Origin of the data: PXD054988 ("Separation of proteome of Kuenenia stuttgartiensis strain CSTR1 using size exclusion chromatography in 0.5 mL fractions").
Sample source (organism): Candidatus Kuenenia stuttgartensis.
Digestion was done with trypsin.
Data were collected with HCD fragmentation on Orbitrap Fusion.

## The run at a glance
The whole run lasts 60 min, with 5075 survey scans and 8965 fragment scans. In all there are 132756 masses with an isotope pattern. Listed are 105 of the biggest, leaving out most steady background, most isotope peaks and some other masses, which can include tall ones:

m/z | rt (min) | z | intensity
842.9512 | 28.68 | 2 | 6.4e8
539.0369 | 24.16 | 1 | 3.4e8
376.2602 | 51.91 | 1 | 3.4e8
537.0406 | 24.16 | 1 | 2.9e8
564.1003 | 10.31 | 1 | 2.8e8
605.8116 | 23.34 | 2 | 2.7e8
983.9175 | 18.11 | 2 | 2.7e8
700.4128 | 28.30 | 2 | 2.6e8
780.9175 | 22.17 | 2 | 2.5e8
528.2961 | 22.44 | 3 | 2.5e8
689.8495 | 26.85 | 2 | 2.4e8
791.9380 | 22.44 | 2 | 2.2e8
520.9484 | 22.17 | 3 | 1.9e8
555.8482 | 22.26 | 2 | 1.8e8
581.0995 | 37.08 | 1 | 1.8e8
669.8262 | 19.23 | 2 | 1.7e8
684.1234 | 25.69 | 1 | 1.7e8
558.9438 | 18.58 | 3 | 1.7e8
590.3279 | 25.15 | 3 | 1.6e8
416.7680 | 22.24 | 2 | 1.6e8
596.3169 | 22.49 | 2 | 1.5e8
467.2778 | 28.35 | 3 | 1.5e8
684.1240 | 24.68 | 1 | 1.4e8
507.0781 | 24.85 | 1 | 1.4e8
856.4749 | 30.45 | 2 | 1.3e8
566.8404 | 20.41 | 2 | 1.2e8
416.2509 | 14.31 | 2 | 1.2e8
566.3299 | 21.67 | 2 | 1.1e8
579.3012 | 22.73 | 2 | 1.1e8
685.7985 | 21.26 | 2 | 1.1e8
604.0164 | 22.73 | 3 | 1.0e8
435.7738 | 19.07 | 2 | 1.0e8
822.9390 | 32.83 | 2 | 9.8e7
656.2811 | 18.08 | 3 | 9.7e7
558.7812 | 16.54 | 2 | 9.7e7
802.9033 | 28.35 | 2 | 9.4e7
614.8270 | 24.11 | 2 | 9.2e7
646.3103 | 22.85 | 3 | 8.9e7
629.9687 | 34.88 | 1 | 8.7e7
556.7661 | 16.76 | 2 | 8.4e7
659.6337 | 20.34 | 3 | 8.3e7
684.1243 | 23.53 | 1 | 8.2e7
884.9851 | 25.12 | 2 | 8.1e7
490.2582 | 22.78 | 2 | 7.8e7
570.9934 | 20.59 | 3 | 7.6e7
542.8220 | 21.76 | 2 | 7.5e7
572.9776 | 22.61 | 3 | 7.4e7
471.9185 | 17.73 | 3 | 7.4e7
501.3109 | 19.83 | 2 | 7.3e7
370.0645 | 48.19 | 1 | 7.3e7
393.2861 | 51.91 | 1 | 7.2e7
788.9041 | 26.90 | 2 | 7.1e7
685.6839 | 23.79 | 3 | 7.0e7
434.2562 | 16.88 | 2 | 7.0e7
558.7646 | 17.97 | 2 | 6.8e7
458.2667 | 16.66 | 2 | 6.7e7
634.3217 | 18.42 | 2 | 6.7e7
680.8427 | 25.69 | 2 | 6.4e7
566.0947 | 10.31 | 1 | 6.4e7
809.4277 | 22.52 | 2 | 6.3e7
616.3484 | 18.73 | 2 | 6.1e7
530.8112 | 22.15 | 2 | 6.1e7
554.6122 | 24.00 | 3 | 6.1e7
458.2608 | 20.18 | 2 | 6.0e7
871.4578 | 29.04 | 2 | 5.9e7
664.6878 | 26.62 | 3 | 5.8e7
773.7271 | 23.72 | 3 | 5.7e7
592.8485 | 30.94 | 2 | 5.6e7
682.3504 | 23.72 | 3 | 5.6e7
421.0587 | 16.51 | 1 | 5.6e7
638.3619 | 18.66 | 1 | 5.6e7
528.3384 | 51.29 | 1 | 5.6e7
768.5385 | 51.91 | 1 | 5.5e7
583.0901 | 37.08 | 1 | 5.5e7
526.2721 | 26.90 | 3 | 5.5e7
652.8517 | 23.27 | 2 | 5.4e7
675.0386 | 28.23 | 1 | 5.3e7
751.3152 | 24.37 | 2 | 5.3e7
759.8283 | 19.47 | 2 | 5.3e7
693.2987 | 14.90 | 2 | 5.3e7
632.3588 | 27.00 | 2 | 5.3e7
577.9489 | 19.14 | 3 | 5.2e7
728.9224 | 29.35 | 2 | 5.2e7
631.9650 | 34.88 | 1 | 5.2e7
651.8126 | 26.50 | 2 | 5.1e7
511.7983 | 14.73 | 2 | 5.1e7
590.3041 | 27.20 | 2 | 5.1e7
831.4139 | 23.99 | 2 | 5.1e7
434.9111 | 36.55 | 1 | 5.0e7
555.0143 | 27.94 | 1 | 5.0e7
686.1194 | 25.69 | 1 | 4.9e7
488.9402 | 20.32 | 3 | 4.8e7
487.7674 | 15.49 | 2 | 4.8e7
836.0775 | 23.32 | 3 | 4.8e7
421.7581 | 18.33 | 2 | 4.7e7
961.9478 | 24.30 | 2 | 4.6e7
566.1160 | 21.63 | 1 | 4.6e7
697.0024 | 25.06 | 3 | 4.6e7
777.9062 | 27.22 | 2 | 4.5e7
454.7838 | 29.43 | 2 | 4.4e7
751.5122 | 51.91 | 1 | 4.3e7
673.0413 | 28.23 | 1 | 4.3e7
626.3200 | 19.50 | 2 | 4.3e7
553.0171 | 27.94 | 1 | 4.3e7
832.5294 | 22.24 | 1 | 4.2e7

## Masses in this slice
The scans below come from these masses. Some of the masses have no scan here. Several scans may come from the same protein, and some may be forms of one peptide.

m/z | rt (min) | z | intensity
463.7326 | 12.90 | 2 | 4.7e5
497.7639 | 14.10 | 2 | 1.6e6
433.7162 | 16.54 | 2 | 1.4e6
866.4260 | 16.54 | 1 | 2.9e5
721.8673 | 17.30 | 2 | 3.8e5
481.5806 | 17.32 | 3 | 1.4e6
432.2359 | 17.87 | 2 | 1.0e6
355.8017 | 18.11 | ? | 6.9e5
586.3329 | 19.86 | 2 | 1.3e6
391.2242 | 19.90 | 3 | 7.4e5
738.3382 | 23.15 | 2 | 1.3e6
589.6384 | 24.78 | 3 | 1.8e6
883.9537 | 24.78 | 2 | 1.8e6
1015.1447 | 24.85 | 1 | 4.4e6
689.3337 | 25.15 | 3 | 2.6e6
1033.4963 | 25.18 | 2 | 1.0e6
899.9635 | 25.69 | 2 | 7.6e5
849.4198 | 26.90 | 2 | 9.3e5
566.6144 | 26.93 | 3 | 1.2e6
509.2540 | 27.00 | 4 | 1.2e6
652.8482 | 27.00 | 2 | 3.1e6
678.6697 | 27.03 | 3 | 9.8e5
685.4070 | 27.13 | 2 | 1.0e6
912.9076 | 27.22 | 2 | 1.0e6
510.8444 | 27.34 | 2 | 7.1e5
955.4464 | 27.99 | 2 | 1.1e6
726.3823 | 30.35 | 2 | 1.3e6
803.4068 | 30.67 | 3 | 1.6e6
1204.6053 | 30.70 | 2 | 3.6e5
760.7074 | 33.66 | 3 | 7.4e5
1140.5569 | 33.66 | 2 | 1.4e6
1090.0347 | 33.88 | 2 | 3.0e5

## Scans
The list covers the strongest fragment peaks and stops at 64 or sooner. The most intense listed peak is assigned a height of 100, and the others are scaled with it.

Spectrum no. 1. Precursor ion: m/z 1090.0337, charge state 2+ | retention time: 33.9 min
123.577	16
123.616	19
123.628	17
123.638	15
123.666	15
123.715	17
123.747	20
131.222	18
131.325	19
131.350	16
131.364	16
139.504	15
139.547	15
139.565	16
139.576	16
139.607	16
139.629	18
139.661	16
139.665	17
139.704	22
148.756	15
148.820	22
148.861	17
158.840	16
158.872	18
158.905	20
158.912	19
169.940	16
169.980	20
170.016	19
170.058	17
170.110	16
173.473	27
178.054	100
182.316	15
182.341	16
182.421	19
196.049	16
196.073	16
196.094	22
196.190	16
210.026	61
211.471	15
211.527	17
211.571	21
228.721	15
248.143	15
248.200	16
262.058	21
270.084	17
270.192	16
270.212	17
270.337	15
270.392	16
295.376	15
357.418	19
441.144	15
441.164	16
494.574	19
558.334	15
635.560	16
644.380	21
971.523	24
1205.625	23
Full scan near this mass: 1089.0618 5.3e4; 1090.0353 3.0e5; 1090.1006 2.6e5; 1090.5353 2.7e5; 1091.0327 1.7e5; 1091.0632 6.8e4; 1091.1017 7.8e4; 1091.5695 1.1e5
Best hit: EAPDVESFVFSPTEPLTWK
Estimated probability: 0.60
Protein: 3-ketosteroid-9-alpha-hydroxylase reductase subunit (hmp, A0A2C9CF15, Kuenenia stuttgartiensis), if the peptide is right
Peak annotations: 644.380 = y(5), 971.523 = y(8), 1205.625 = y(10)

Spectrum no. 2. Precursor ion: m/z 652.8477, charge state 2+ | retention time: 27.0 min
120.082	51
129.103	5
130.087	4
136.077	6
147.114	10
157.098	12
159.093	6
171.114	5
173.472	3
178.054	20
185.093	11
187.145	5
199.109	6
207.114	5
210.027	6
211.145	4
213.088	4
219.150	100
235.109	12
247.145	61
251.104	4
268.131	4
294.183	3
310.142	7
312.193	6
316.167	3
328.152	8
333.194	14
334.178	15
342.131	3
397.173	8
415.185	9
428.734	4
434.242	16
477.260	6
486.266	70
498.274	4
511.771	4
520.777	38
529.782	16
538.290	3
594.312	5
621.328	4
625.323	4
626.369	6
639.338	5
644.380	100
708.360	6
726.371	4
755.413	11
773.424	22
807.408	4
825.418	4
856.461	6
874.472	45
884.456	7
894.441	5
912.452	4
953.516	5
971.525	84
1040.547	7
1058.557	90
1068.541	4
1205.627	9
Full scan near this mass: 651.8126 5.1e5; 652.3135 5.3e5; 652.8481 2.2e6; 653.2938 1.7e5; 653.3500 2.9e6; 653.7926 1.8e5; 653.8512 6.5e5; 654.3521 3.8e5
Best hit: VFSPTEPLTWK
Estimated probability: 0.99
Protein: 3-ketosteroid-9-alpha-hydroxylase reductase subunit (hmp, A0A2C9CF15, Kuenenia stuttgartiensis)
Peak annotations: 120.082 = immonium F, 129.103 = y(1)-H2O, 130.087 = y(1)-NH3, 147.114 = y(1), 157.098 = int. SP-CO, 159.093 = immonium W, 171.114 = int. PT-CO, 185.093 = int. SP, 199.109 = int. PT, 207.114 = int. FS-CO, 211.145 = int. PL, 219.150 = a(2), 235.109 = int. FS, 247.145 = b(2), 294.183 = int. PLT-H2O, 310.142 = int. PTE-H2O, 312.193 = int. PLT, 316.167 = b(3)-H2O, 328.152 = int. PTE, 333.194 = y(2), 334.178 = b(3), 415.185 = int. SPTE, 428.734 = y(7)-H2O++, 434.242 = y(3), 477.260 = y(8)-H2O++, 486.266 = y(8)++, 498.274 = int. PLTW, 520.777 = y(9)-H2O++, 529.782 = y(9)++, 538.290 = int. PTEPL, 594.312 = y(10)-H2O++, 626.369 = y(5)-H2O, 639.338 = int. PTEPLT, 644.380 = y(5), 755.413 = y(6)-H2O, 773.424 = y(6), 856.461 = y(7)-H2O, 874.472 = y(7), 953.516 = y(8)-H2O, 971.525 = y(8), 1040.547 = y(9)-H2O, 1058.557 = y(9), 1205.627 = y(10)

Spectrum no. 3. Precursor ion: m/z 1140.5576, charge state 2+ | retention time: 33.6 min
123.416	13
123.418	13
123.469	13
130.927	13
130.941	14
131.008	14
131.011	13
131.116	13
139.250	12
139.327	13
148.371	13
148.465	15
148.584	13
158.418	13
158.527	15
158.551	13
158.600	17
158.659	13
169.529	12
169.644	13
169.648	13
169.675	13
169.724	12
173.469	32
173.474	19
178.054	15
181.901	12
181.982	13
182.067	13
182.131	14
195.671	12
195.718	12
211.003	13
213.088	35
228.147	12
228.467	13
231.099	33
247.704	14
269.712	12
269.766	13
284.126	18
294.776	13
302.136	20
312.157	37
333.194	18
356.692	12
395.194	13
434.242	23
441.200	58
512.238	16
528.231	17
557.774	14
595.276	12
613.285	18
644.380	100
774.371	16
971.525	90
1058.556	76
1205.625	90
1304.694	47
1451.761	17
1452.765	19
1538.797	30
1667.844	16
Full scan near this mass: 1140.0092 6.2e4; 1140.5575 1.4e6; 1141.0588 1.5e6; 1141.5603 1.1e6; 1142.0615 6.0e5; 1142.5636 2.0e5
Against scan 2, this peptide measures about 975.42 Da heavier. The peaks in common include scan 2's y(2), y(3), y(5), y(8), y(9) and y(10).
Best hit: TEAPDVESFVFSPTEPLTWK
Estimated probability: 0.99
Protein: 3-ketosteroid-9-alpha-hydroxylase reductase subunit (hmp, A0A2C9CF15, Kuenenia stuttgartiensis)
Peak annotations: 213.088 = b(2)-H2O, 231.099 = b(2), 284.126 = b(3)-H2O, 302.136 = b(3), 312.157 = int. PDV, 333.194 = y(2), 434.242 = y(3), 441.200 = int. PDVE, 528.231 = int. PDVES, 595.276 = b(6)-H2O, 613.285 = b(6), 644.380 = y(5), 971.525 = y(8), 1058.556 = y(9), 1205.625 = y(10), 1304.694 = y(11), 1451.761 = y(12), 1452.765 = y(12) isotope, 1538.797 = y(13), 1667.844 = y(14)

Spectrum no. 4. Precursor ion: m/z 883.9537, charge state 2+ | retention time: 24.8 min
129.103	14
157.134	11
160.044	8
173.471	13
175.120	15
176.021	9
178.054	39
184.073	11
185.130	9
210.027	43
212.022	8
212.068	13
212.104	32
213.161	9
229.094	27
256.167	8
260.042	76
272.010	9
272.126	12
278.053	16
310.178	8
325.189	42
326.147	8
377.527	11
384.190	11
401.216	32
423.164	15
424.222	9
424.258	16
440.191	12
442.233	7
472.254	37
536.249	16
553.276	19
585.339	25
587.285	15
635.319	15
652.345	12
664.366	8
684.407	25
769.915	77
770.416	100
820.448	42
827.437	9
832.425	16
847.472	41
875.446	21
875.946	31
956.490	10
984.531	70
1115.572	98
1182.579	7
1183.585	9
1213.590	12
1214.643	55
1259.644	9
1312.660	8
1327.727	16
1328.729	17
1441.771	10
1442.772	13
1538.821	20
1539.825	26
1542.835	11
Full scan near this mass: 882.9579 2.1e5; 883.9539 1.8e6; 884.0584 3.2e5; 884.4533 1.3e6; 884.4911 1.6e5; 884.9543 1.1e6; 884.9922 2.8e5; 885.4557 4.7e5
Best hit: NNPNLVMHYVIAPER
Estimated probability: 0.99
Protein: 3-ketosteroid-9-alpha-hydroxylase reductase subunit (hmp, A0A2C9CF15, Kuenenia stuttgartiensis)
Peak annotations: 157.134 = int. IA-CO, 175.120 = y(1), 185.130 = int. IA, 212.068 = b(2)-NH3, 212.104 = int. NP, 213.161 = int. LV, 229.094 = b(2), 325.189 = int. PNL, 326.147 = b(3), 384.190 = y(3)-NH3, 401.216 = y(3), 423.164 = b(4)-NH3, 424.258 = int. PNLV, 440.191 = b(4), 472.254 = y(4), 536.249 = b(5)-NH3, 553.276 = b(5), 585.339 = y(5), 635.319 = b(6)-NH3, 652.345 = b(6), 664.366 = y(11)++, 684.407 = y(6), 769.915 = y(13)++, 770.416 = y(13)++ isotope, 847.472 = y(7), 875.446 = p-NH3++, 875.946 = p-NH3++ isotope, 984.531 = y(8), 1115.572 = y(9), 1182.579 = b(10), 1183.585 = b(10) isotope, 1214.643 = y(10), 1327.727 = y(11), 1328.729 = y(11) isotope, 1441.771 = y(12), 1442.772 = y(12) isotope, 1538.821 = y(13), 1539.825 = y(13) isotope

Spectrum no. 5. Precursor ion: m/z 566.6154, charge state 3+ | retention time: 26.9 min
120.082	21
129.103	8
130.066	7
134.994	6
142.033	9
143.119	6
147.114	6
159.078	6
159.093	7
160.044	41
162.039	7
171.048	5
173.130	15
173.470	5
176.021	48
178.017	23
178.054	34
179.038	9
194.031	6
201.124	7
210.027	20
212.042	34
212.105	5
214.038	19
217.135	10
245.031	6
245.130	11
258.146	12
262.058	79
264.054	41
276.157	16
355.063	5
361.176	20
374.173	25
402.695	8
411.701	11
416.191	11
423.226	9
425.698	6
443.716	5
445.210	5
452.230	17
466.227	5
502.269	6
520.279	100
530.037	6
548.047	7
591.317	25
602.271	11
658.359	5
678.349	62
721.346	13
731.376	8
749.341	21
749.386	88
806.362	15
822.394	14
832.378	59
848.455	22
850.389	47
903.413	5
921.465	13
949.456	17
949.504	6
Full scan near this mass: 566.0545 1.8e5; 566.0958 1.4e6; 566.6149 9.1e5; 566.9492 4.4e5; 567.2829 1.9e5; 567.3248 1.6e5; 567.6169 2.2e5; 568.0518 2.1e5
Best hit: GSDRWFTVASAPFEK
Estimated probability: 0.99
Protein: 3-ketosteroid-9-alpha-hydroxylase reductase subunit (hmp, A0A2C9CF15, Kuenenia stuttgartiensis)
Peak annotations: 120.082 = immonium F, 129.103 = y(1)-H2O, 147.114 = y(1), 159.078 = int. AS, 159.093 = immonium W, 173.130 = int. TV-CO, 201.124 = int. TV, 217.135 = int. PF-CO, 245.130 = int. PF, 258.146 = y(2)-H2O, 276.157 = y(2), 374.173 = int. PFE, 416.191 = b(4), 423.226 = y(3), 425.698 = b(7)++, 445.210 = int. APFE, 466.227 = b(8)-H2O++, 502.269 = y(4)-H2O, 520.279 = y(4), 591.317 = y(5), 602.271 = b(5), 678.349 = y(6), 721.346 = a(6), 731.376 = y(7)-H2O, 749.341 = b(6), 749.386 = y(7), 822.394 = a(7), 832.378 = b(7)-H2O, 848.455 = y(8), 850.389 = b(7), 921.465 = a(8), 949.456 = b(8), 949.504 = y(9)

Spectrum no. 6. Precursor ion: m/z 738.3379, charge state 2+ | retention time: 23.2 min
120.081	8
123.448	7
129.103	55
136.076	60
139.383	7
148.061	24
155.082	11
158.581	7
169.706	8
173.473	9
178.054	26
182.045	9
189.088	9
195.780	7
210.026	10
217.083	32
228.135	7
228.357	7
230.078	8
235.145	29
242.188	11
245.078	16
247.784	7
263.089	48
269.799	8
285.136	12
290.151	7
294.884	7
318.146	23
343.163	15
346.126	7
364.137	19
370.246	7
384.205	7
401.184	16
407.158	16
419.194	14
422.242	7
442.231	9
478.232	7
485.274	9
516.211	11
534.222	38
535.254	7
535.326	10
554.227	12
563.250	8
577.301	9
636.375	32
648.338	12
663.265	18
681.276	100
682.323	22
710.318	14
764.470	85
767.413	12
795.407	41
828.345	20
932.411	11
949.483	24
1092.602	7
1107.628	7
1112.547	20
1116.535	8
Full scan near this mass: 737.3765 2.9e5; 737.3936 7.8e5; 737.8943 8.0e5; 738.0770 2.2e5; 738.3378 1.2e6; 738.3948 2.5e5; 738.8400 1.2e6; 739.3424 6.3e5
Best hit: IKQDYFPGYTDE
Estimated probability: 0.99
Protein: 3-ketosteroid-9-alpha-hydroxylase reductase subunit (hmp, A0A2C9CF15, Kuenenia stuttgartiensis)
Peak annotations: 120.081 = immonium F, 136.076 = immonium Y, 148.061 = y(1), 242.188 = b(2), 245.078 = y(2)-H2O, 263.089 = y(2), 318.146 = int. PGY, 346.126 = y(3)-H2O, 364.137 = y(3), 370.246 = b(3), 407.158 = int. QDY, 419.194 = int. PGYT, 485.274 = b(4), 534.222 = int. PGYTD, 535.254 = int. KQDY, 554.227 = int. QDYF, 648.338 = b(5), 663.265 = y(6)-H2O, 681.276 = y(6), 767.413 = a(6), 795.407 = b(6), 828.345 = y(7), 949.483 = b(8), 1112.547 = b(9)

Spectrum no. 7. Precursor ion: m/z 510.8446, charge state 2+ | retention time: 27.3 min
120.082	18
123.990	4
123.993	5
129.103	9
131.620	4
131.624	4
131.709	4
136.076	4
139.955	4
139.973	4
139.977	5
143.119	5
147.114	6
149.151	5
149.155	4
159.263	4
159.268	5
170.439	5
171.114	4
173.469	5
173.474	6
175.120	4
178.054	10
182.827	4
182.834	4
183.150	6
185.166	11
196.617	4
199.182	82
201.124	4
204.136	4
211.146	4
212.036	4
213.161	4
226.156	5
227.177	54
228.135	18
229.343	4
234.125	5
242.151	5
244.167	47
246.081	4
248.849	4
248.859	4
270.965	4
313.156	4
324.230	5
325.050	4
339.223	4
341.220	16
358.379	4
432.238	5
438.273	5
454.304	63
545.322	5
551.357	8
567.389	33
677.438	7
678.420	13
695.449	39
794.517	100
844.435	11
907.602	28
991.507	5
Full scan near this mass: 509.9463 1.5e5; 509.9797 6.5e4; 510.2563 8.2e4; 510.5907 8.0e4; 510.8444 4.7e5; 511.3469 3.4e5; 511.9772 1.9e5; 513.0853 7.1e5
Best hit: ILPLNILPK
Estimated probability: 0.75
Protein: Uncharacterized protein (kustc1189, Q1PXI5, Kuenenia stuttgartiensis), if the peptide is right
Peak annotations: 129.103 = y(1)-H2O, 147.114 = y(1), 183.150 = int. LP-CO, 199.182 = a(2), 211.146 = int. LP, 226.156 = y(2)-H2O, 227.177 = b(2), 228.135 = int. LN, 244.167 = y(2), 324.230 = b(3), 341.220 = int. LNI, 438.273 = int. LPLN, 454.304 = y(8)++, 551.357 = b(5), 794.517 = y(7), 907.602 = y(8)

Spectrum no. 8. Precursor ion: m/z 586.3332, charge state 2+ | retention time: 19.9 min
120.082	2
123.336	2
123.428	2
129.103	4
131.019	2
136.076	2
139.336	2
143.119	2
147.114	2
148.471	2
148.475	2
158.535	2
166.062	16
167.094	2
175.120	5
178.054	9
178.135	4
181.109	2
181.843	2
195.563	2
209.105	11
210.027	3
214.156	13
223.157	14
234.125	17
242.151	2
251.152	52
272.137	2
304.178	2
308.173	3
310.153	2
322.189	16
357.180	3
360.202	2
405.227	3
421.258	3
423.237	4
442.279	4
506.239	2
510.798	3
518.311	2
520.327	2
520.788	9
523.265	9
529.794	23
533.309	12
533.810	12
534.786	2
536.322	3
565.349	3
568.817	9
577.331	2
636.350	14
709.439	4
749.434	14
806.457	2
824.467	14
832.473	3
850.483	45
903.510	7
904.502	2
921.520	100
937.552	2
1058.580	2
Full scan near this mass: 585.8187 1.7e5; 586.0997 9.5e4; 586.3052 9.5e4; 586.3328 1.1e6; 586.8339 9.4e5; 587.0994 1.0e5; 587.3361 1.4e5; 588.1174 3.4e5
Best hit: LHATLLYANR
Estimated probability: 0.99
Protein: 3-ketosteroid-9-alpha-hydroxylase reductase subunit (hmp, A0A2C9CF15, Kuenenia stuttgartiensis)
Peak annotations: 136.076 = immonium Y, 175.120 = y(1), 181.109 = int. HA-CO, 209.105 = int. HA, 223.157 = a(2), 251.152 = b(2), 272.137 = y(2)-NH3, 304.178 = b(3)-H2O, 310.153 = int. HAT, 322.189 = b(3), 360.202 = y(3), 405.227 = b(4)-H2O, 423.237 = b(4), 506.239 = y(4)-NH3, 518.311 = b(5)-H2O, 520.788 = y(9)-H2O++, 523.265 = y(4), 529.794 = y(9)++, 536.322 = b(5), 577.331 = p-H2O++, 636.350 = y(5), 749.434 = y(6), 832.473 = y(7)-H2O, 850.483 = y(7), 903.510 = y(8)-H2O, 904.502 = y(8)-NH3, 921.520 = y(8), 1058.580 = y(9)

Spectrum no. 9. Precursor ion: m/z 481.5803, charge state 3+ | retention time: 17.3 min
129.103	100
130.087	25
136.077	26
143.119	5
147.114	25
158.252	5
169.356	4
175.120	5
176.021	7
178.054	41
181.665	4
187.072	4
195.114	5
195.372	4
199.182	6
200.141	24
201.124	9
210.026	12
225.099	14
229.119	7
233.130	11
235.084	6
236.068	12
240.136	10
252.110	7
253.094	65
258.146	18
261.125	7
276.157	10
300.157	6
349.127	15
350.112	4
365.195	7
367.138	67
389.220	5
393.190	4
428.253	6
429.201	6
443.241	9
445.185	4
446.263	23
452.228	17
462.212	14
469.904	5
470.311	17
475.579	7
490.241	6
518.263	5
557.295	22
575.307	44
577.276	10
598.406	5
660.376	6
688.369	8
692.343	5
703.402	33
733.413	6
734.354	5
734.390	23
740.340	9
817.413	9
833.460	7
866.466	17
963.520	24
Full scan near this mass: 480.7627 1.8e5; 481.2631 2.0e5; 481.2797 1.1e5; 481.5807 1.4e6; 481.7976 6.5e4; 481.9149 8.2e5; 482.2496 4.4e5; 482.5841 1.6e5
Best hit: DHNIPYKEGLEK
Estimated probability: 0.99
Protein: 3-ketosteroid-9-alpha-hydroxylase reductase subunit (hmp, A0A2C9CF15, Kuenenia stuttgartiensis)
Peak annotations: 129.103 = y(1)-H2O, 130.087 = y(1)-NH3, 136.077 = immonium Y, 147.114 = y(1), 187.072 = int. EG, 225.099 = a(2), 233.130 = int. PY-CO, 235.084 = b(2)-H2O, 252.110 = int. HN, 253.094 = b(2), 258.146 = y(2)-H2O, 261.125 = int. PY, 276.157 = y(2), 300.157 = int. EGL, 349.127 = b(3)-H2O, 350.112 = b(3)-NH3, 365.195 = int. HNI, 367.138 = b(3), 389.220 = int. PYK, 428.253 = y(4)-H2O, 429.201 = int. EGLE, 443.241 = y(11)+++, 446.263 = y(4), 462.212 = b(4)-H2O, 475.579 = p-H2O+++, 490.241 = b(8)-H2O++, 518.263 = int. PYKE, 557.295 = y(5)-H2O, 575.307 = y(5), 577.276 = b(5), 688.369 = int. PYKEGL, 703.402 = y(6), 740.340 = b(6), 866.466 = y(7), 963.520 = y(8)

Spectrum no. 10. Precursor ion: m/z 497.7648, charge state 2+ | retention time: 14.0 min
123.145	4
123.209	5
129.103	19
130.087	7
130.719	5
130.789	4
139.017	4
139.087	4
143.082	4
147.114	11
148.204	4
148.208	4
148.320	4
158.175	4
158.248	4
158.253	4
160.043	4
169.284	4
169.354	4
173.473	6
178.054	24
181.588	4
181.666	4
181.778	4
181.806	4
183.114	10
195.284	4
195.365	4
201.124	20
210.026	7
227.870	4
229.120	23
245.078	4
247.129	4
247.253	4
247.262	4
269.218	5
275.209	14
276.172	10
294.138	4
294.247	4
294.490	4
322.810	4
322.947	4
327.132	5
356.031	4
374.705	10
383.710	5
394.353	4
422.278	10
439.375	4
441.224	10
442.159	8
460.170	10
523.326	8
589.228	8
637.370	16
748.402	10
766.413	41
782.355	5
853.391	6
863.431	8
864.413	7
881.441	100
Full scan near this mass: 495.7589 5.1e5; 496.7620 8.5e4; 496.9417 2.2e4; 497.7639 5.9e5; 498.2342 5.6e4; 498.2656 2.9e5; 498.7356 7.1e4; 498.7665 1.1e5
Best hit: IDENTFKK
Estimated probability: 0.99
Protein: 3-ketosteroid-9-alpha-hydroxylase reductase subunit (hmp, A0A2C9CF15, Kuenenia stuttgartiensis)
Peak annotations: 129.103 = y(1)-H2O, 130.087 = y(1)-NH3, 147.114 = y(1), 201.124 = a(2), 229.120 = b(2), 245.078 = int. DE, 275.209 = y(2), 276.172 = int. FK, 374.705 = y(6)-H2O++, 383.710 = y(6)++, 422.278 = y(3), 441.224 = y(7)++, 460.170 = int. DENT, 523.326 = y(4), 637.370 = y(5), 748.402 = y(6)-H2O, 766.413 = y(6), 863.431 = y(7)-H2O, 864.413 = y(7)-NH3, 881.441 = y(7)

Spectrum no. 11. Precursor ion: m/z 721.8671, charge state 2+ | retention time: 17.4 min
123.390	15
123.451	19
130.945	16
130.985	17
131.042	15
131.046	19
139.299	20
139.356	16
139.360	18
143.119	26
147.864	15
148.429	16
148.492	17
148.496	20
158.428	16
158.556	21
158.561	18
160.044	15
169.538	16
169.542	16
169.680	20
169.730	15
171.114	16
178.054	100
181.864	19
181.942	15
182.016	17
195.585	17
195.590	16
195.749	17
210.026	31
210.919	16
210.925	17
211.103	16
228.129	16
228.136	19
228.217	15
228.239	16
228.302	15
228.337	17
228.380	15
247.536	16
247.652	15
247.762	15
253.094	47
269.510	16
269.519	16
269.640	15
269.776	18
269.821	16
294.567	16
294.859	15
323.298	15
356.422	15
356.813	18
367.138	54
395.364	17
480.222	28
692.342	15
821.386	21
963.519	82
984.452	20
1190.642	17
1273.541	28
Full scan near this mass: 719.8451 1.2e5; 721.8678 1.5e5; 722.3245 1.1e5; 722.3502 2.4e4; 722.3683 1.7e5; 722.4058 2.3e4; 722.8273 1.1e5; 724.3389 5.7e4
The same neutral mass as scan 9, at another charge and at about the same time. Shared peaks include scan 9's b(2), b(3) and y(8).
Best hit: DHNIPYKEGLEK
Estimated probability: 0.90
Protein: 3-ketosteroid-9-alpha-hydroxylase reductase subunit (hmp, A0A2C9CF15, Kuenenia stuttgartiensis)
Peak annotations: 253.094 = b(2), 367.138 = b(3), 480.222 = b(4), 963.519 = y(8), 1190.642 = y(10)

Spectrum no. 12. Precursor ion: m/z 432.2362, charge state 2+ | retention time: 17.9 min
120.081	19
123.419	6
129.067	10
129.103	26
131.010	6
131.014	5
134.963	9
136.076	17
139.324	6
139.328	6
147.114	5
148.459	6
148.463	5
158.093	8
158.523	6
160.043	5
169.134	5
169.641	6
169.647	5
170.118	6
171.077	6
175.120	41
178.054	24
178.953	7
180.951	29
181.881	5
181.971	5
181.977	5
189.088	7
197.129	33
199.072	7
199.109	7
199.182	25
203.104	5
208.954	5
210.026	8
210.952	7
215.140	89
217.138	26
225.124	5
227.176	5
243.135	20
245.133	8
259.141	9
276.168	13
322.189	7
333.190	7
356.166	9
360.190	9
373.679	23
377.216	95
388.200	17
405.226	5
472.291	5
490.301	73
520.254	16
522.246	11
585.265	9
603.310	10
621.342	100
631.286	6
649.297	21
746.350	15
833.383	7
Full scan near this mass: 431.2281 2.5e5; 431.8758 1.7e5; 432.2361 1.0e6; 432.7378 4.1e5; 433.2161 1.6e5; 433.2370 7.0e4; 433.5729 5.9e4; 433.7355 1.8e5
Best hit: EIMITTR
Estimated probability: 0.99
Protein: 3-ketosteroid-9-alpha-hydroxylase reductase subunit (hmp, A0A2C9CF15, Kuenenia stuttgartiensis)
Peak annotations: 158.093 = y(1)-NH3, 175.120 = y(1), 203.104 = int. TT, 215.140 = a(2), 217.138 = int. IM-CO, 225.124 = b(2)-H2O, 243.135 = b(2), 245.133 = int. IM, 259.141 = y(2)-NH3, 276.168 = y(2), 356.166 = b(3)-H2O, 360.190 = y(3)-NH3, 377.216 = y(3), 472.291 = y(4)-H2O, 490.301 = y(4), 621.342 = y(5)

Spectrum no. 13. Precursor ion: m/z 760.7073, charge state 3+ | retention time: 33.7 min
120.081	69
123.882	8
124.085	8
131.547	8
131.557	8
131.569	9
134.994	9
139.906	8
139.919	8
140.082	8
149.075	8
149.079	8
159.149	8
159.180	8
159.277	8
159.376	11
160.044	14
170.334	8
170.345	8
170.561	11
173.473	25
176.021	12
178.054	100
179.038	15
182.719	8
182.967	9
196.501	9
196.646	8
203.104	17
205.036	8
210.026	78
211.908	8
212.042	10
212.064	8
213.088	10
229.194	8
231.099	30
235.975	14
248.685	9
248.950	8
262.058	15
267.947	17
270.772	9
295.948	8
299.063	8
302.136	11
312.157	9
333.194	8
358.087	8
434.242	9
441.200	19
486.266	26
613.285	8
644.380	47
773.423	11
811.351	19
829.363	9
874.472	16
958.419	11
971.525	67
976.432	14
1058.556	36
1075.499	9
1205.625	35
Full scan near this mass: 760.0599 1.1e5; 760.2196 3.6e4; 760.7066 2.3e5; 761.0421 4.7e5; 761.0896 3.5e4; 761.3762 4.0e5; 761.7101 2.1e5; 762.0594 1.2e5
Same neutral mass as scan 3, in a different charge state and at about the same time. The peaks in common include that scan's b(3), b(6), y(2), y(3), y(5), y(8), y(9) and y(10).
Best hit: TEAPDVESFVFSPTEPLTWK
Estimated probability: 0.99
Protein: 3-ketosteroid-9-alpha-hydroxylase reductase subunit (hmp, A0A2C9CF15, Kuenenia stuttgartiensis)
Peak annotations: 120.081 = immonium F, 203.104 = a(2), 213.088 = b(2)-H2O, 231.099 = b(2), 302.136 = b(3), 312.157 = int. PDV, 333.194 = y(2), 434.242 = y(3), 441.200 = int. PDVE, 486.266 = y(8)++, 613.285 = b(6), 644.380 = y(5), 773.423 = y(6), 811.351 = b(8)-H2O, 829.363 = b(8), 874.472 = y(7), 958.419 = b(9)-H2O, 971.525 = y(8), 976.432 = b(9), 1058.556 = y(9), 1075.499 = b(10), 1205.625 = y(10)

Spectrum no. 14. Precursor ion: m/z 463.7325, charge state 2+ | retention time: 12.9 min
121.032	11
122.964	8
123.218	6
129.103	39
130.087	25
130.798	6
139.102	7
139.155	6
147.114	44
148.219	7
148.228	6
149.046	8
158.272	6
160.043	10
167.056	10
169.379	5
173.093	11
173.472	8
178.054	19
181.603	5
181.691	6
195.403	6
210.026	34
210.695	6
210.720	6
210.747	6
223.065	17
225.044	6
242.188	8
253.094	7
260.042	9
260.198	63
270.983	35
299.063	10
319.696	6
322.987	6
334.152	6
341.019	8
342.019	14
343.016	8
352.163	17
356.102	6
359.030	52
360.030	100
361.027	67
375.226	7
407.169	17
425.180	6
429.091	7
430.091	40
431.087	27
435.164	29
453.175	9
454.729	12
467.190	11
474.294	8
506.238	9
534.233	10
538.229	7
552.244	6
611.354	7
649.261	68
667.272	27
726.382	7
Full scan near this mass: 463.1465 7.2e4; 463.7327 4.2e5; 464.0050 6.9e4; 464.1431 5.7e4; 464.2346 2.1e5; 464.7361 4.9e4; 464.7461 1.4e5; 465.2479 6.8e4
Best hit: EADHVDLK
Estimated probability: 0.99
Protein: 3-ketosteroid-9-alpha-hydroxylase reductase subunit (hmp, A0A2C9CF15, Kuenenia stuttgartiensis)
Peak annotations: 129.103 = y(1)-H2O, 130.087 = y(1)-NH3, 147.114 = y(1), 173.093 = a(2), 242.188 = y(2)-H2O, 260.198 = y(2), 352.163 = int. DHV, 375.226 = y(3), 425.180 = a(4), 435.164 = b(4)-H2O, 453.175 = b(4), 454.729 = p-H2O++, 467.190 = int. DHVD, 474.294 = y(4), 534.233 = b(5)-H2O, 552.244 = b(5), 611.354 = y(5), 649.261 = b(6)-H2O, 667.272 = b(6), 726.382 = y(6)

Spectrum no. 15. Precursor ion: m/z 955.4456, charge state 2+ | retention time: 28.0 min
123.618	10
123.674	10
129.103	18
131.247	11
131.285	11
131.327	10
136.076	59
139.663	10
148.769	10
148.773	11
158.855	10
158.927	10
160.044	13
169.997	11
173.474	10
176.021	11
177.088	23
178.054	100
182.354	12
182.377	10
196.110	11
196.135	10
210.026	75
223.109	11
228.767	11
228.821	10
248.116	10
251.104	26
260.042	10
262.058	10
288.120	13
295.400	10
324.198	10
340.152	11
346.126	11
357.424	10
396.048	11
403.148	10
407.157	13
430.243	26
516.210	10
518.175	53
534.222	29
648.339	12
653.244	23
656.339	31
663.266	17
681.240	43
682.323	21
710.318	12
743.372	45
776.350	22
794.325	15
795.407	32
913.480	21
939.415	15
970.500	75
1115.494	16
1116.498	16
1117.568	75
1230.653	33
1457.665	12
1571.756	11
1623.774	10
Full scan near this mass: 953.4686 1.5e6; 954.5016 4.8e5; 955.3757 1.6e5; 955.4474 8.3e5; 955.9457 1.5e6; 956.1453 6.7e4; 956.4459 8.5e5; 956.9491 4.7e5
Relative to scan 6, this peptide measures about 434.22 Da heavier. The peaks in common include scan 6's b(5) and b(6). Shifted by that mass: scan 6's y(6) to 1115.494 (y(10) here).
Best hit: IKQDYFPGYTDELYSA
Estimated probability: 0.80
Protein: 3-ketosteroid-9-alpha-hydroxylase reductase subunit (hmp, A0A2C9CF15, Kuenenia stuttgartiensis), if the peptide is right
Peak annotations: 136.076 = immonium Y, 177.088 = y(2), 340.152 = y(3), 648.339 = b(5), 795.407 = b(6), 1115.494 = y(10), 1116.498 = y(10) isotope, 1457.665 = b(12)

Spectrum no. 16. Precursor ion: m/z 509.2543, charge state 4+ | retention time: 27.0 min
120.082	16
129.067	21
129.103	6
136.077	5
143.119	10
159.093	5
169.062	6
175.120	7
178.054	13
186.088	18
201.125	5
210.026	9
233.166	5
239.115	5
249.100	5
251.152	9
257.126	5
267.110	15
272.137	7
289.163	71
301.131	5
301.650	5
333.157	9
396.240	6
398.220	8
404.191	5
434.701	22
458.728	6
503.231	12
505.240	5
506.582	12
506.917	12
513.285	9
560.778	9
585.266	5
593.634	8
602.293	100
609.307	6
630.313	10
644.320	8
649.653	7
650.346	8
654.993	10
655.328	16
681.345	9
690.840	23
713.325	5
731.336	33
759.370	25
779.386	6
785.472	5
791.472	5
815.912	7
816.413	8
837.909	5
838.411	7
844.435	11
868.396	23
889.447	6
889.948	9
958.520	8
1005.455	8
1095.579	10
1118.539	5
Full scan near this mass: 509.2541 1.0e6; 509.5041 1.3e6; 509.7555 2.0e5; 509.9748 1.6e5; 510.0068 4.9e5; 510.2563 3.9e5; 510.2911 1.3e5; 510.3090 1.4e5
Best hit: AGQFLHYVLHHEPTDNR
Estimated probability: 0.99
Protein: 3-ketosteroid-9-alpha-hydroxylase reductase subunit (hmp, A0A2C9CF15, Kuenenia stuttgartiensis)
Peak annotations: 120.082 = immonium F, 129.067 = b(2), 136.077 = immonium Y, 175.120 = y(1), 186.088 = int. GQ, 239.115 = b(3)-H2O, 249.100 = int. HE-H2O, 251.152 = int. LH, 257.126 = b(3), 267.110 = int. HE, 272.137 = y(2)-NH3, 289.163 = y(2), 301.131 = int. HY, 301.650 = y(5)++, 333.157 = int. GQF, 398.220 = int. FLH, 404.191 = b(4), 434.701 = y(7)++, 503.231 = y(8)++, 505.240 = y(4), 506.582 = y(12)+++, 506.917 = y(12)+++ isotope, 513.285 = int. LHYV, 585.266 = y(5)-NH3, 602.293 = y(5), 609.307 = y(10)++, 654.993 = y(16)+++, 655.328 = y(16)+++ isotope, 690.840 = y(11)++, 713.325 = y(6)-H2O, 731.336 = y(6), 759.370 = y(12)++, 815.912 = b(14)++, 816.413 = b(14)++ isotope, 868.396 = y(7), 889.447 = y(14)++, 889.948 = y(14)++ isotope, 1005.455 = y(8), 1118.539 = y(9)

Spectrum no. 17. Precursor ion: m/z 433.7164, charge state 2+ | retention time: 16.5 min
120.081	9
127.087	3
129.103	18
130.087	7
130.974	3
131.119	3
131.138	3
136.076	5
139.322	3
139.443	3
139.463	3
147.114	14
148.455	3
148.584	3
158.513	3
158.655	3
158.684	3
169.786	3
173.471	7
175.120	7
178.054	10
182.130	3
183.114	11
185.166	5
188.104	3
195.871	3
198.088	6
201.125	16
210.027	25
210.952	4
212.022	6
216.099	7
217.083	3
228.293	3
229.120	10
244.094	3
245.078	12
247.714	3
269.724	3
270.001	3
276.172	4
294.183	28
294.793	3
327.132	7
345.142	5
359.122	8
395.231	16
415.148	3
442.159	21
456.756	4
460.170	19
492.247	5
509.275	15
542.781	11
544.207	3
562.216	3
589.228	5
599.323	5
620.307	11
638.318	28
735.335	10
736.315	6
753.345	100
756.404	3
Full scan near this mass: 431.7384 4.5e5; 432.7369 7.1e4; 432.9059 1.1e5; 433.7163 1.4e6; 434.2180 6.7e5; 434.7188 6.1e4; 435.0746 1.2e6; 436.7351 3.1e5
Compared with scan 10, this peptide measures about 128.10 Da lighter. Shared peaks include that scan's b(2) and y(1). Shifted by that mass: scan 10's y(3) to 294.183 (y(2) here), y(4) to 395.231 (y(3) here), y(5) to 509.275 (y(4) here), y(6) to 638.318 (y(5) here), y(7) to 753.345 (y(6) here).
Best hit: IDENTFK
Estimated probability: 0.99
Protein: 3-ketosteroid-9-alpha-hydroxylase reductase subunit (hmp, A0A2C9CF15, Kuenenia stuttgartiensis)
Peak annotations: 120.081 = immonium F, 129.103 = y(1)-H2O, 130.087 = y(1)-NH3, 147.114 = y(1), 188.104 = int. NT-CO, 198.088 = int. NT-H2O, 201.125 = a(2), 216.099 = int. NT, 217.083 = int. DE-CO, 229.120 = b(2), 244.094 = int. EN, 245.078 = int. DE, 276.172 = y(2)-H2O, 294.183 = y(2), 327.132 = int. ENT-H2O, 345.142 = int. ENT, 359.122 = int. DEN, 395.231 = y(3), 460.170 = int. DENT, 492.247 = y(4)-NH3, 509.275 = y(4), 620.307 = y(5)-H2O, 638.318 = y(5), 735.335 = y(6)-H2O, 736.315 = y(6)-NH3, 753.345 = y(6)

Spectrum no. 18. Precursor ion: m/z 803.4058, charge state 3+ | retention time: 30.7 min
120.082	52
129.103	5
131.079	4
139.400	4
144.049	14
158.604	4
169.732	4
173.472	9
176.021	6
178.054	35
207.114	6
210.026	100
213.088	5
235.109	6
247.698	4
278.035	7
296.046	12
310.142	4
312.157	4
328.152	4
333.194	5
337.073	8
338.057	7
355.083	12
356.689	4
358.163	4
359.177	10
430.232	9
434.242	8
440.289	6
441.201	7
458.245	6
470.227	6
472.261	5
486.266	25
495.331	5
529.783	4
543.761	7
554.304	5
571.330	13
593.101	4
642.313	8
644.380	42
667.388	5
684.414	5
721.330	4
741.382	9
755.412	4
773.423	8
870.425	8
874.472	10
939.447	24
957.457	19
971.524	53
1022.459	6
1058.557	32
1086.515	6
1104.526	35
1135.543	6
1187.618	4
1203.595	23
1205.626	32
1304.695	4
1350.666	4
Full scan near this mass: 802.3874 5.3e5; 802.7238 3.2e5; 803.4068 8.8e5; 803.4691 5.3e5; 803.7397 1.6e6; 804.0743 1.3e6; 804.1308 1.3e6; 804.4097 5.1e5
Relative to scan 3, this peptide measures about 128.09 Da heavier. The peaks in common include that scan's y(2), y(3), y(5), y(8), y(9), y(10) and y(11). Moved by the same mass: that scan's b(3) to 430.232 (b(4) here), b(6) to 741.382 (b(7) here).
Best hit: KTEAPDVESFVFSPTEPLTWK
Estimated probability: 0.99
Protein: 3-ketosteroid-9-alpha-hydroxylase reductase subunit (hmp, A0A2C9CF15, Kuenenia stuttgartiensis)
Peak annotations: 120.082 = immonium F, 129.103 = y(1)-H2O, 207.114 = int. SF-CO, 213.088 = int. PD, 235.109 = int. SF, 310.142 = int. PTE-H2O, 312.157 = int. PDV, 328.152 = int. PTE, 333.194 = y(2), 430.232 = b(4), 434.242 = y(3), 441.201 = int. PDVE, 470.227 = b(9)-H2O++, 486.266 = y(8)++, 529.783 = y(9)++, 543.761 = b(10)-H2O++, 642.313 = b(6), 644.380 = y(5), 741.382 = b(7), 755.412 = y(6)-H2O, 773.423 = y(6), 870.425 = b(8), 874.472 = y(7), 939.447 = b(9)-H2O, 957.457 = b(9), 971.524 = y(8), 1058.557 = y(9), 1086.515 = b(10)-H2O, 1104.526 = b(10), 1187.618 = y(10)-H2O, 1203.595 = b(11), 1205.626 = y(10), 1304.695 = y(11), 1350.666 = b(12)

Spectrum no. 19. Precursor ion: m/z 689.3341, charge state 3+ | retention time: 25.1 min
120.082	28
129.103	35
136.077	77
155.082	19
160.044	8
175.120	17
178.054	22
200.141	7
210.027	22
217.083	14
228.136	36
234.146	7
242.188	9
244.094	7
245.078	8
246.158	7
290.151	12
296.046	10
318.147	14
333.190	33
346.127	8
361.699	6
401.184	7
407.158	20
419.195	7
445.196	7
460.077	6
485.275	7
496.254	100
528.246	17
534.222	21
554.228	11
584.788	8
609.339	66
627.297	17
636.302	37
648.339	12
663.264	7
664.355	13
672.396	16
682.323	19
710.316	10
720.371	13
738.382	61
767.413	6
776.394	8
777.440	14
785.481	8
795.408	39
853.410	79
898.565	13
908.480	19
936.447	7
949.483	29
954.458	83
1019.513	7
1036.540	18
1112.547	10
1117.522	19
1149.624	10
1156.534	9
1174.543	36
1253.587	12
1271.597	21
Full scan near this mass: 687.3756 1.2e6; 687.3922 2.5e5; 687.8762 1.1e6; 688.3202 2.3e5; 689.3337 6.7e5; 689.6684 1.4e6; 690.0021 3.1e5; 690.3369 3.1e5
Relative to scan 6, this peptide measures about 590.32 Da heavier. Shared peaks include scan 6's b(2), b(4), b(5), b(6), b(8) and b(9). Shifted by that mass: that scan's y(1) to 738.382 (y(6) here), y(2) to 853.410 (y(7) here), y(3) to 954.458 (y(8) here), y(6) to 1271.597 (y(11) here).
Best hit: IKQDYFPGYTDELYSAR
Estimated probability: 0.99
Protein: 3-ketosteroid-9-alpha-hydroxylase reductase subunit (hmp, A0A2C9CF15, Kuenenia stuttgartiensis)
Peak annotations: 120.082 = immonium F, 136.077 = immonium Y, 155.082 = int. PG, 175.120 = y(1), 217.083 = int. TD, 242.188 = b(2), 244.094 = int. QD, 245.078 = int. DE, 246.158 = y(2), 318.147 = int. PGY, 333.190 = y(3), 346.127 = int. TDE, 407.158 = int. QDY, 419.195 = int. PGYT, 485.275 = b(4), 496.254 = y(4), 534.222 = int. PGYTD, 554.228 = int. QDYF, 609.339 = y(5), 627.297 = y(11)-H2O++, 636.302 = y(11)++, 648.339 = b(5), 663.264 = int. PGYTDE, 720.371 = y(6)-H2O, 738.382 = y(6), 767.413 = a(6), 795.408 = b(6), 853.410 = y(7), 936.447 = y(8)-H2O, 949.483 = b(8), 954.458 = y(8), 1112.547 = b(9), 1117.522 = y(9), 1156.534 = y(10)-H2O, 1174.543 = y(10), 1253.587 = y(11)-H2O, 1271.597 = y(11)

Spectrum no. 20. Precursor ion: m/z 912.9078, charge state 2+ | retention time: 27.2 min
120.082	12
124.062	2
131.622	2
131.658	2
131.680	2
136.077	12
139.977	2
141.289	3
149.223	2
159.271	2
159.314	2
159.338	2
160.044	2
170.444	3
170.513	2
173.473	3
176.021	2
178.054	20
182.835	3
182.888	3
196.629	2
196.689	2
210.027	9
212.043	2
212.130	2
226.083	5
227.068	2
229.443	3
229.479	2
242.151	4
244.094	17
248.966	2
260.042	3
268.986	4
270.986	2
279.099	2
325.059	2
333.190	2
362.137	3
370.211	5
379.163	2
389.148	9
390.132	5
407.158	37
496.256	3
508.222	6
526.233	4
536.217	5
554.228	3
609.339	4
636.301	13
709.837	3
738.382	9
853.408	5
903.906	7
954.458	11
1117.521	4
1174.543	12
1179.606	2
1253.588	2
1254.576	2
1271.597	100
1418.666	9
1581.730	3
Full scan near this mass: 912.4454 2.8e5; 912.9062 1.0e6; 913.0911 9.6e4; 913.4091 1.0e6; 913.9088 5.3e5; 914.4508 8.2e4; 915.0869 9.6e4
Against scan 19, this peptide measures about 241.18 Da lighter. The peaks in common include scan 19's y(5), y(6), y(7), y(8), y(9), y(10), y(11) and y(11)++. Moved by the same mass: that scan's b(4) to 244.094 (b(2) here), b(5) to 407.158 (b(3) here), b(6) to 554.228 (b(4) here).
Best hit: QDYFPGYTDELYSAR
Estimated probability: 0.99
Protein: 3-ketosteroid-9-alpha-hydroxylase reductase subunit (hmp, A0A2C9CF15, Kuenenia stuttgartiensis)
Peak annotations: 120.082 = immonium F, 136.077 = immonium Y, 226.083 = b(2)-H2O, 227.068 = b(2)-NH3, 244.094 = b(2), 279.099 = int. DY, 333.190 = y(3), 379.163 = a(3), 389.148 = b(3)-H2O, 390.132 = b(3)-NH3, 407.158 = b(3), 496.256 = y(4), 526.233 = a(4), 536.217 = b(4)-H2O, 554.228 = b(4), 609.339 = y(5), 636.301 = y(11)++, 709.837 = y(12)++, 738.382 = y(6), 853.408 = y(7), 903.906 = p-H2O++, 954.458 = y(8), 1117.521 = y(9), 1174.543 = y(10), 1253.588 = y(11)-H2O, 1254.576 = y(11)-NH3, 1271.597 = y(11), 1418.666 = y(12), 1581.730 = y(13)

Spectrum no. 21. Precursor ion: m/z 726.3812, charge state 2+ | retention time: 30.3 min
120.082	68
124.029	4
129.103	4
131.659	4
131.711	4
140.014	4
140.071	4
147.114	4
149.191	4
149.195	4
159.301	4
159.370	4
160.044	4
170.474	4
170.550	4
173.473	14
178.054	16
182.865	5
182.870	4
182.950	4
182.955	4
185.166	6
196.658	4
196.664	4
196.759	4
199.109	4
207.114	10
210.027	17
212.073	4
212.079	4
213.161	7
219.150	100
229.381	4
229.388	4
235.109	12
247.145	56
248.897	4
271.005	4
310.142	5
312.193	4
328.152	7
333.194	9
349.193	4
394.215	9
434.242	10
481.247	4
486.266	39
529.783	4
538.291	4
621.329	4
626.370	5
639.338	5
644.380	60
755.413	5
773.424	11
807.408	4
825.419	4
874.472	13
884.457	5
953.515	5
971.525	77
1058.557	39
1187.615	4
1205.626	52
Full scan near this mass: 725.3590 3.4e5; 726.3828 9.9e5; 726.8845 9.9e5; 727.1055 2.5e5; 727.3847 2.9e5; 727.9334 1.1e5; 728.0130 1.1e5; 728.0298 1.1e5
Relative to scan 2, this peptide measures about 147.07 Da heavier. The peaks in common include that scan's y(5), y(6), y(7), y(8), y(8)++, y(9), y(9)++ and y(10). Shifted by that mass: that scan's b(2) to 394.215 (b(3) here), b(3) to 481.247 (b(4) here).
Best hit: FVFSPTEPLTWK
Estimated probability: 0.99
Protein: 3-ketosteroid-9-alpha-hydroxylase reductase subunit (hmp, A0A2C9CF15, Kuenenia stuttgartiensis)
Peak annotations: 120.082 = immonium F, 129.103 = y(1)-H2O, 147.114 = y(1), 199.109 = int. PT, 207.114 = int. FS-CO, 219.150 = a(2), 235.109 = int. FS, 247.145 = b(2), 310.142 = int. PTE-H2O, 312.193 = int. PLT, 328.152 = int. PTE, 333.194 = y(2), 394.215 = b(3), 434.242 = y(3), 481.247 = b(4), 486.266 = y(8)++, 529.783 = y(9)++, 538.291 = int. PTEPL, 626.370 = y(5)-H2O, 639.338 = int. PTEPLT, 644.380 = y(5), 755.413 = y(6)-H2O, 773.424 = y(6), 874.472 = y(7), 953.515 = y(8)-H2O, 971.525 = y(8), 1058.557 = y(9), 1187.615 = y(10)-H2O, 1205.626 = y(10)

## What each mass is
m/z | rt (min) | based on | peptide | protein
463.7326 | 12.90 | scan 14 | EADHVDLK | hmp
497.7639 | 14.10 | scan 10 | IDENTFKK | hmp
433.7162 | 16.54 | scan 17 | IDENTFK | hmp
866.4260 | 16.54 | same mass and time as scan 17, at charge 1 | IDENTFK | hmp
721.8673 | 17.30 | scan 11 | DHNIPYKEGLEK | hmp
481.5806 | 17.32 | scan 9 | DHNIPYKEGLEK | hmp
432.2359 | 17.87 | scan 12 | EIMITTR | hmp
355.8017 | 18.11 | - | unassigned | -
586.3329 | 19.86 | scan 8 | LHATLLYANR | hmp
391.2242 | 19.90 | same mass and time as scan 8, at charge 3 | LHATLLYANR | hmp
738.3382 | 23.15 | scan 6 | IKQDYFPGYTDE | hmp
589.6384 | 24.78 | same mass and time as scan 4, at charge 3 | NNPNLVMHYVIAPER | hmp
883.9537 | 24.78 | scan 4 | NNPNLVMHYVIAPER | hmp
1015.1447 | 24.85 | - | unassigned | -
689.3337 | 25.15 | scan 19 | IKQDYFPGYTDELYSAR | hmp
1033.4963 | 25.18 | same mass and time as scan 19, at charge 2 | IKQDYFPGYTDELYSAR | hmp
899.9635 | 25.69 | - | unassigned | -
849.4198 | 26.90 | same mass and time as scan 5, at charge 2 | GSDRWFTVASAPFEK | hmp
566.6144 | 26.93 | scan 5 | GSDRWFTVASAPFEK | hmp
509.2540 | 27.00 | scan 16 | AGQFLHYVLHHEPTDNR | hmp
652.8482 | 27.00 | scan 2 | VFSPTEPLTWK | hmp
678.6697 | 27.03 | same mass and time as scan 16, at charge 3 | AGQFLHYVLHHEPTDNR | hmp
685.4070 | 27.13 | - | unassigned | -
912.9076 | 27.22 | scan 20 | QDYFPGYTDELYSAR | hmp
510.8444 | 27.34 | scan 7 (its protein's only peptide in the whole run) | ILPLNILPK (uncertain) | Uncharacterized protein (Q1PXI5), if the peptide is right (rests on one peptide)
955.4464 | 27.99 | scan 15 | IKQDYFPGYTDELYSA (uncertain) | hmp, if the peptide is right
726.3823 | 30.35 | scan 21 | FVFSPTEPLTWK | hmp
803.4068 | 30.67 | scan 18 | KTEAPDVESFVFSPTEPLTWK | hmp
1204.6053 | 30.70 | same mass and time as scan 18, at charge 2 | KTEAPDVESFVFSPTEPLTWK | hmp
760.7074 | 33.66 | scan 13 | TEAPDVESFVFSPTEPLTWK | hmp
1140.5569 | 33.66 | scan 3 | TEAPDVESFVFSPTEPLTWK | hmp
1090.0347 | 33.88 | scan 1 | EAPDVESFVFSPTEPLTWK (uncertain) | hmp, if the peptide is right

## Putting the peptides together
- Scans 2, 3, 4, 5, 6, 8, 9, 10, 11, 12, 13, 14, 16, 17, 18, 19, 20 and 21: 16 peptides of 3-ketosteroid-9-alpha-hydroxylase reductase subunit (hmp, A0A2C9CF15, Kuenenia stuttgartiensis). These scans cover residues 9-68, 126-155, 159-181 and 217-233 of its 236 residues. Scans 1 and 15 may belong here too.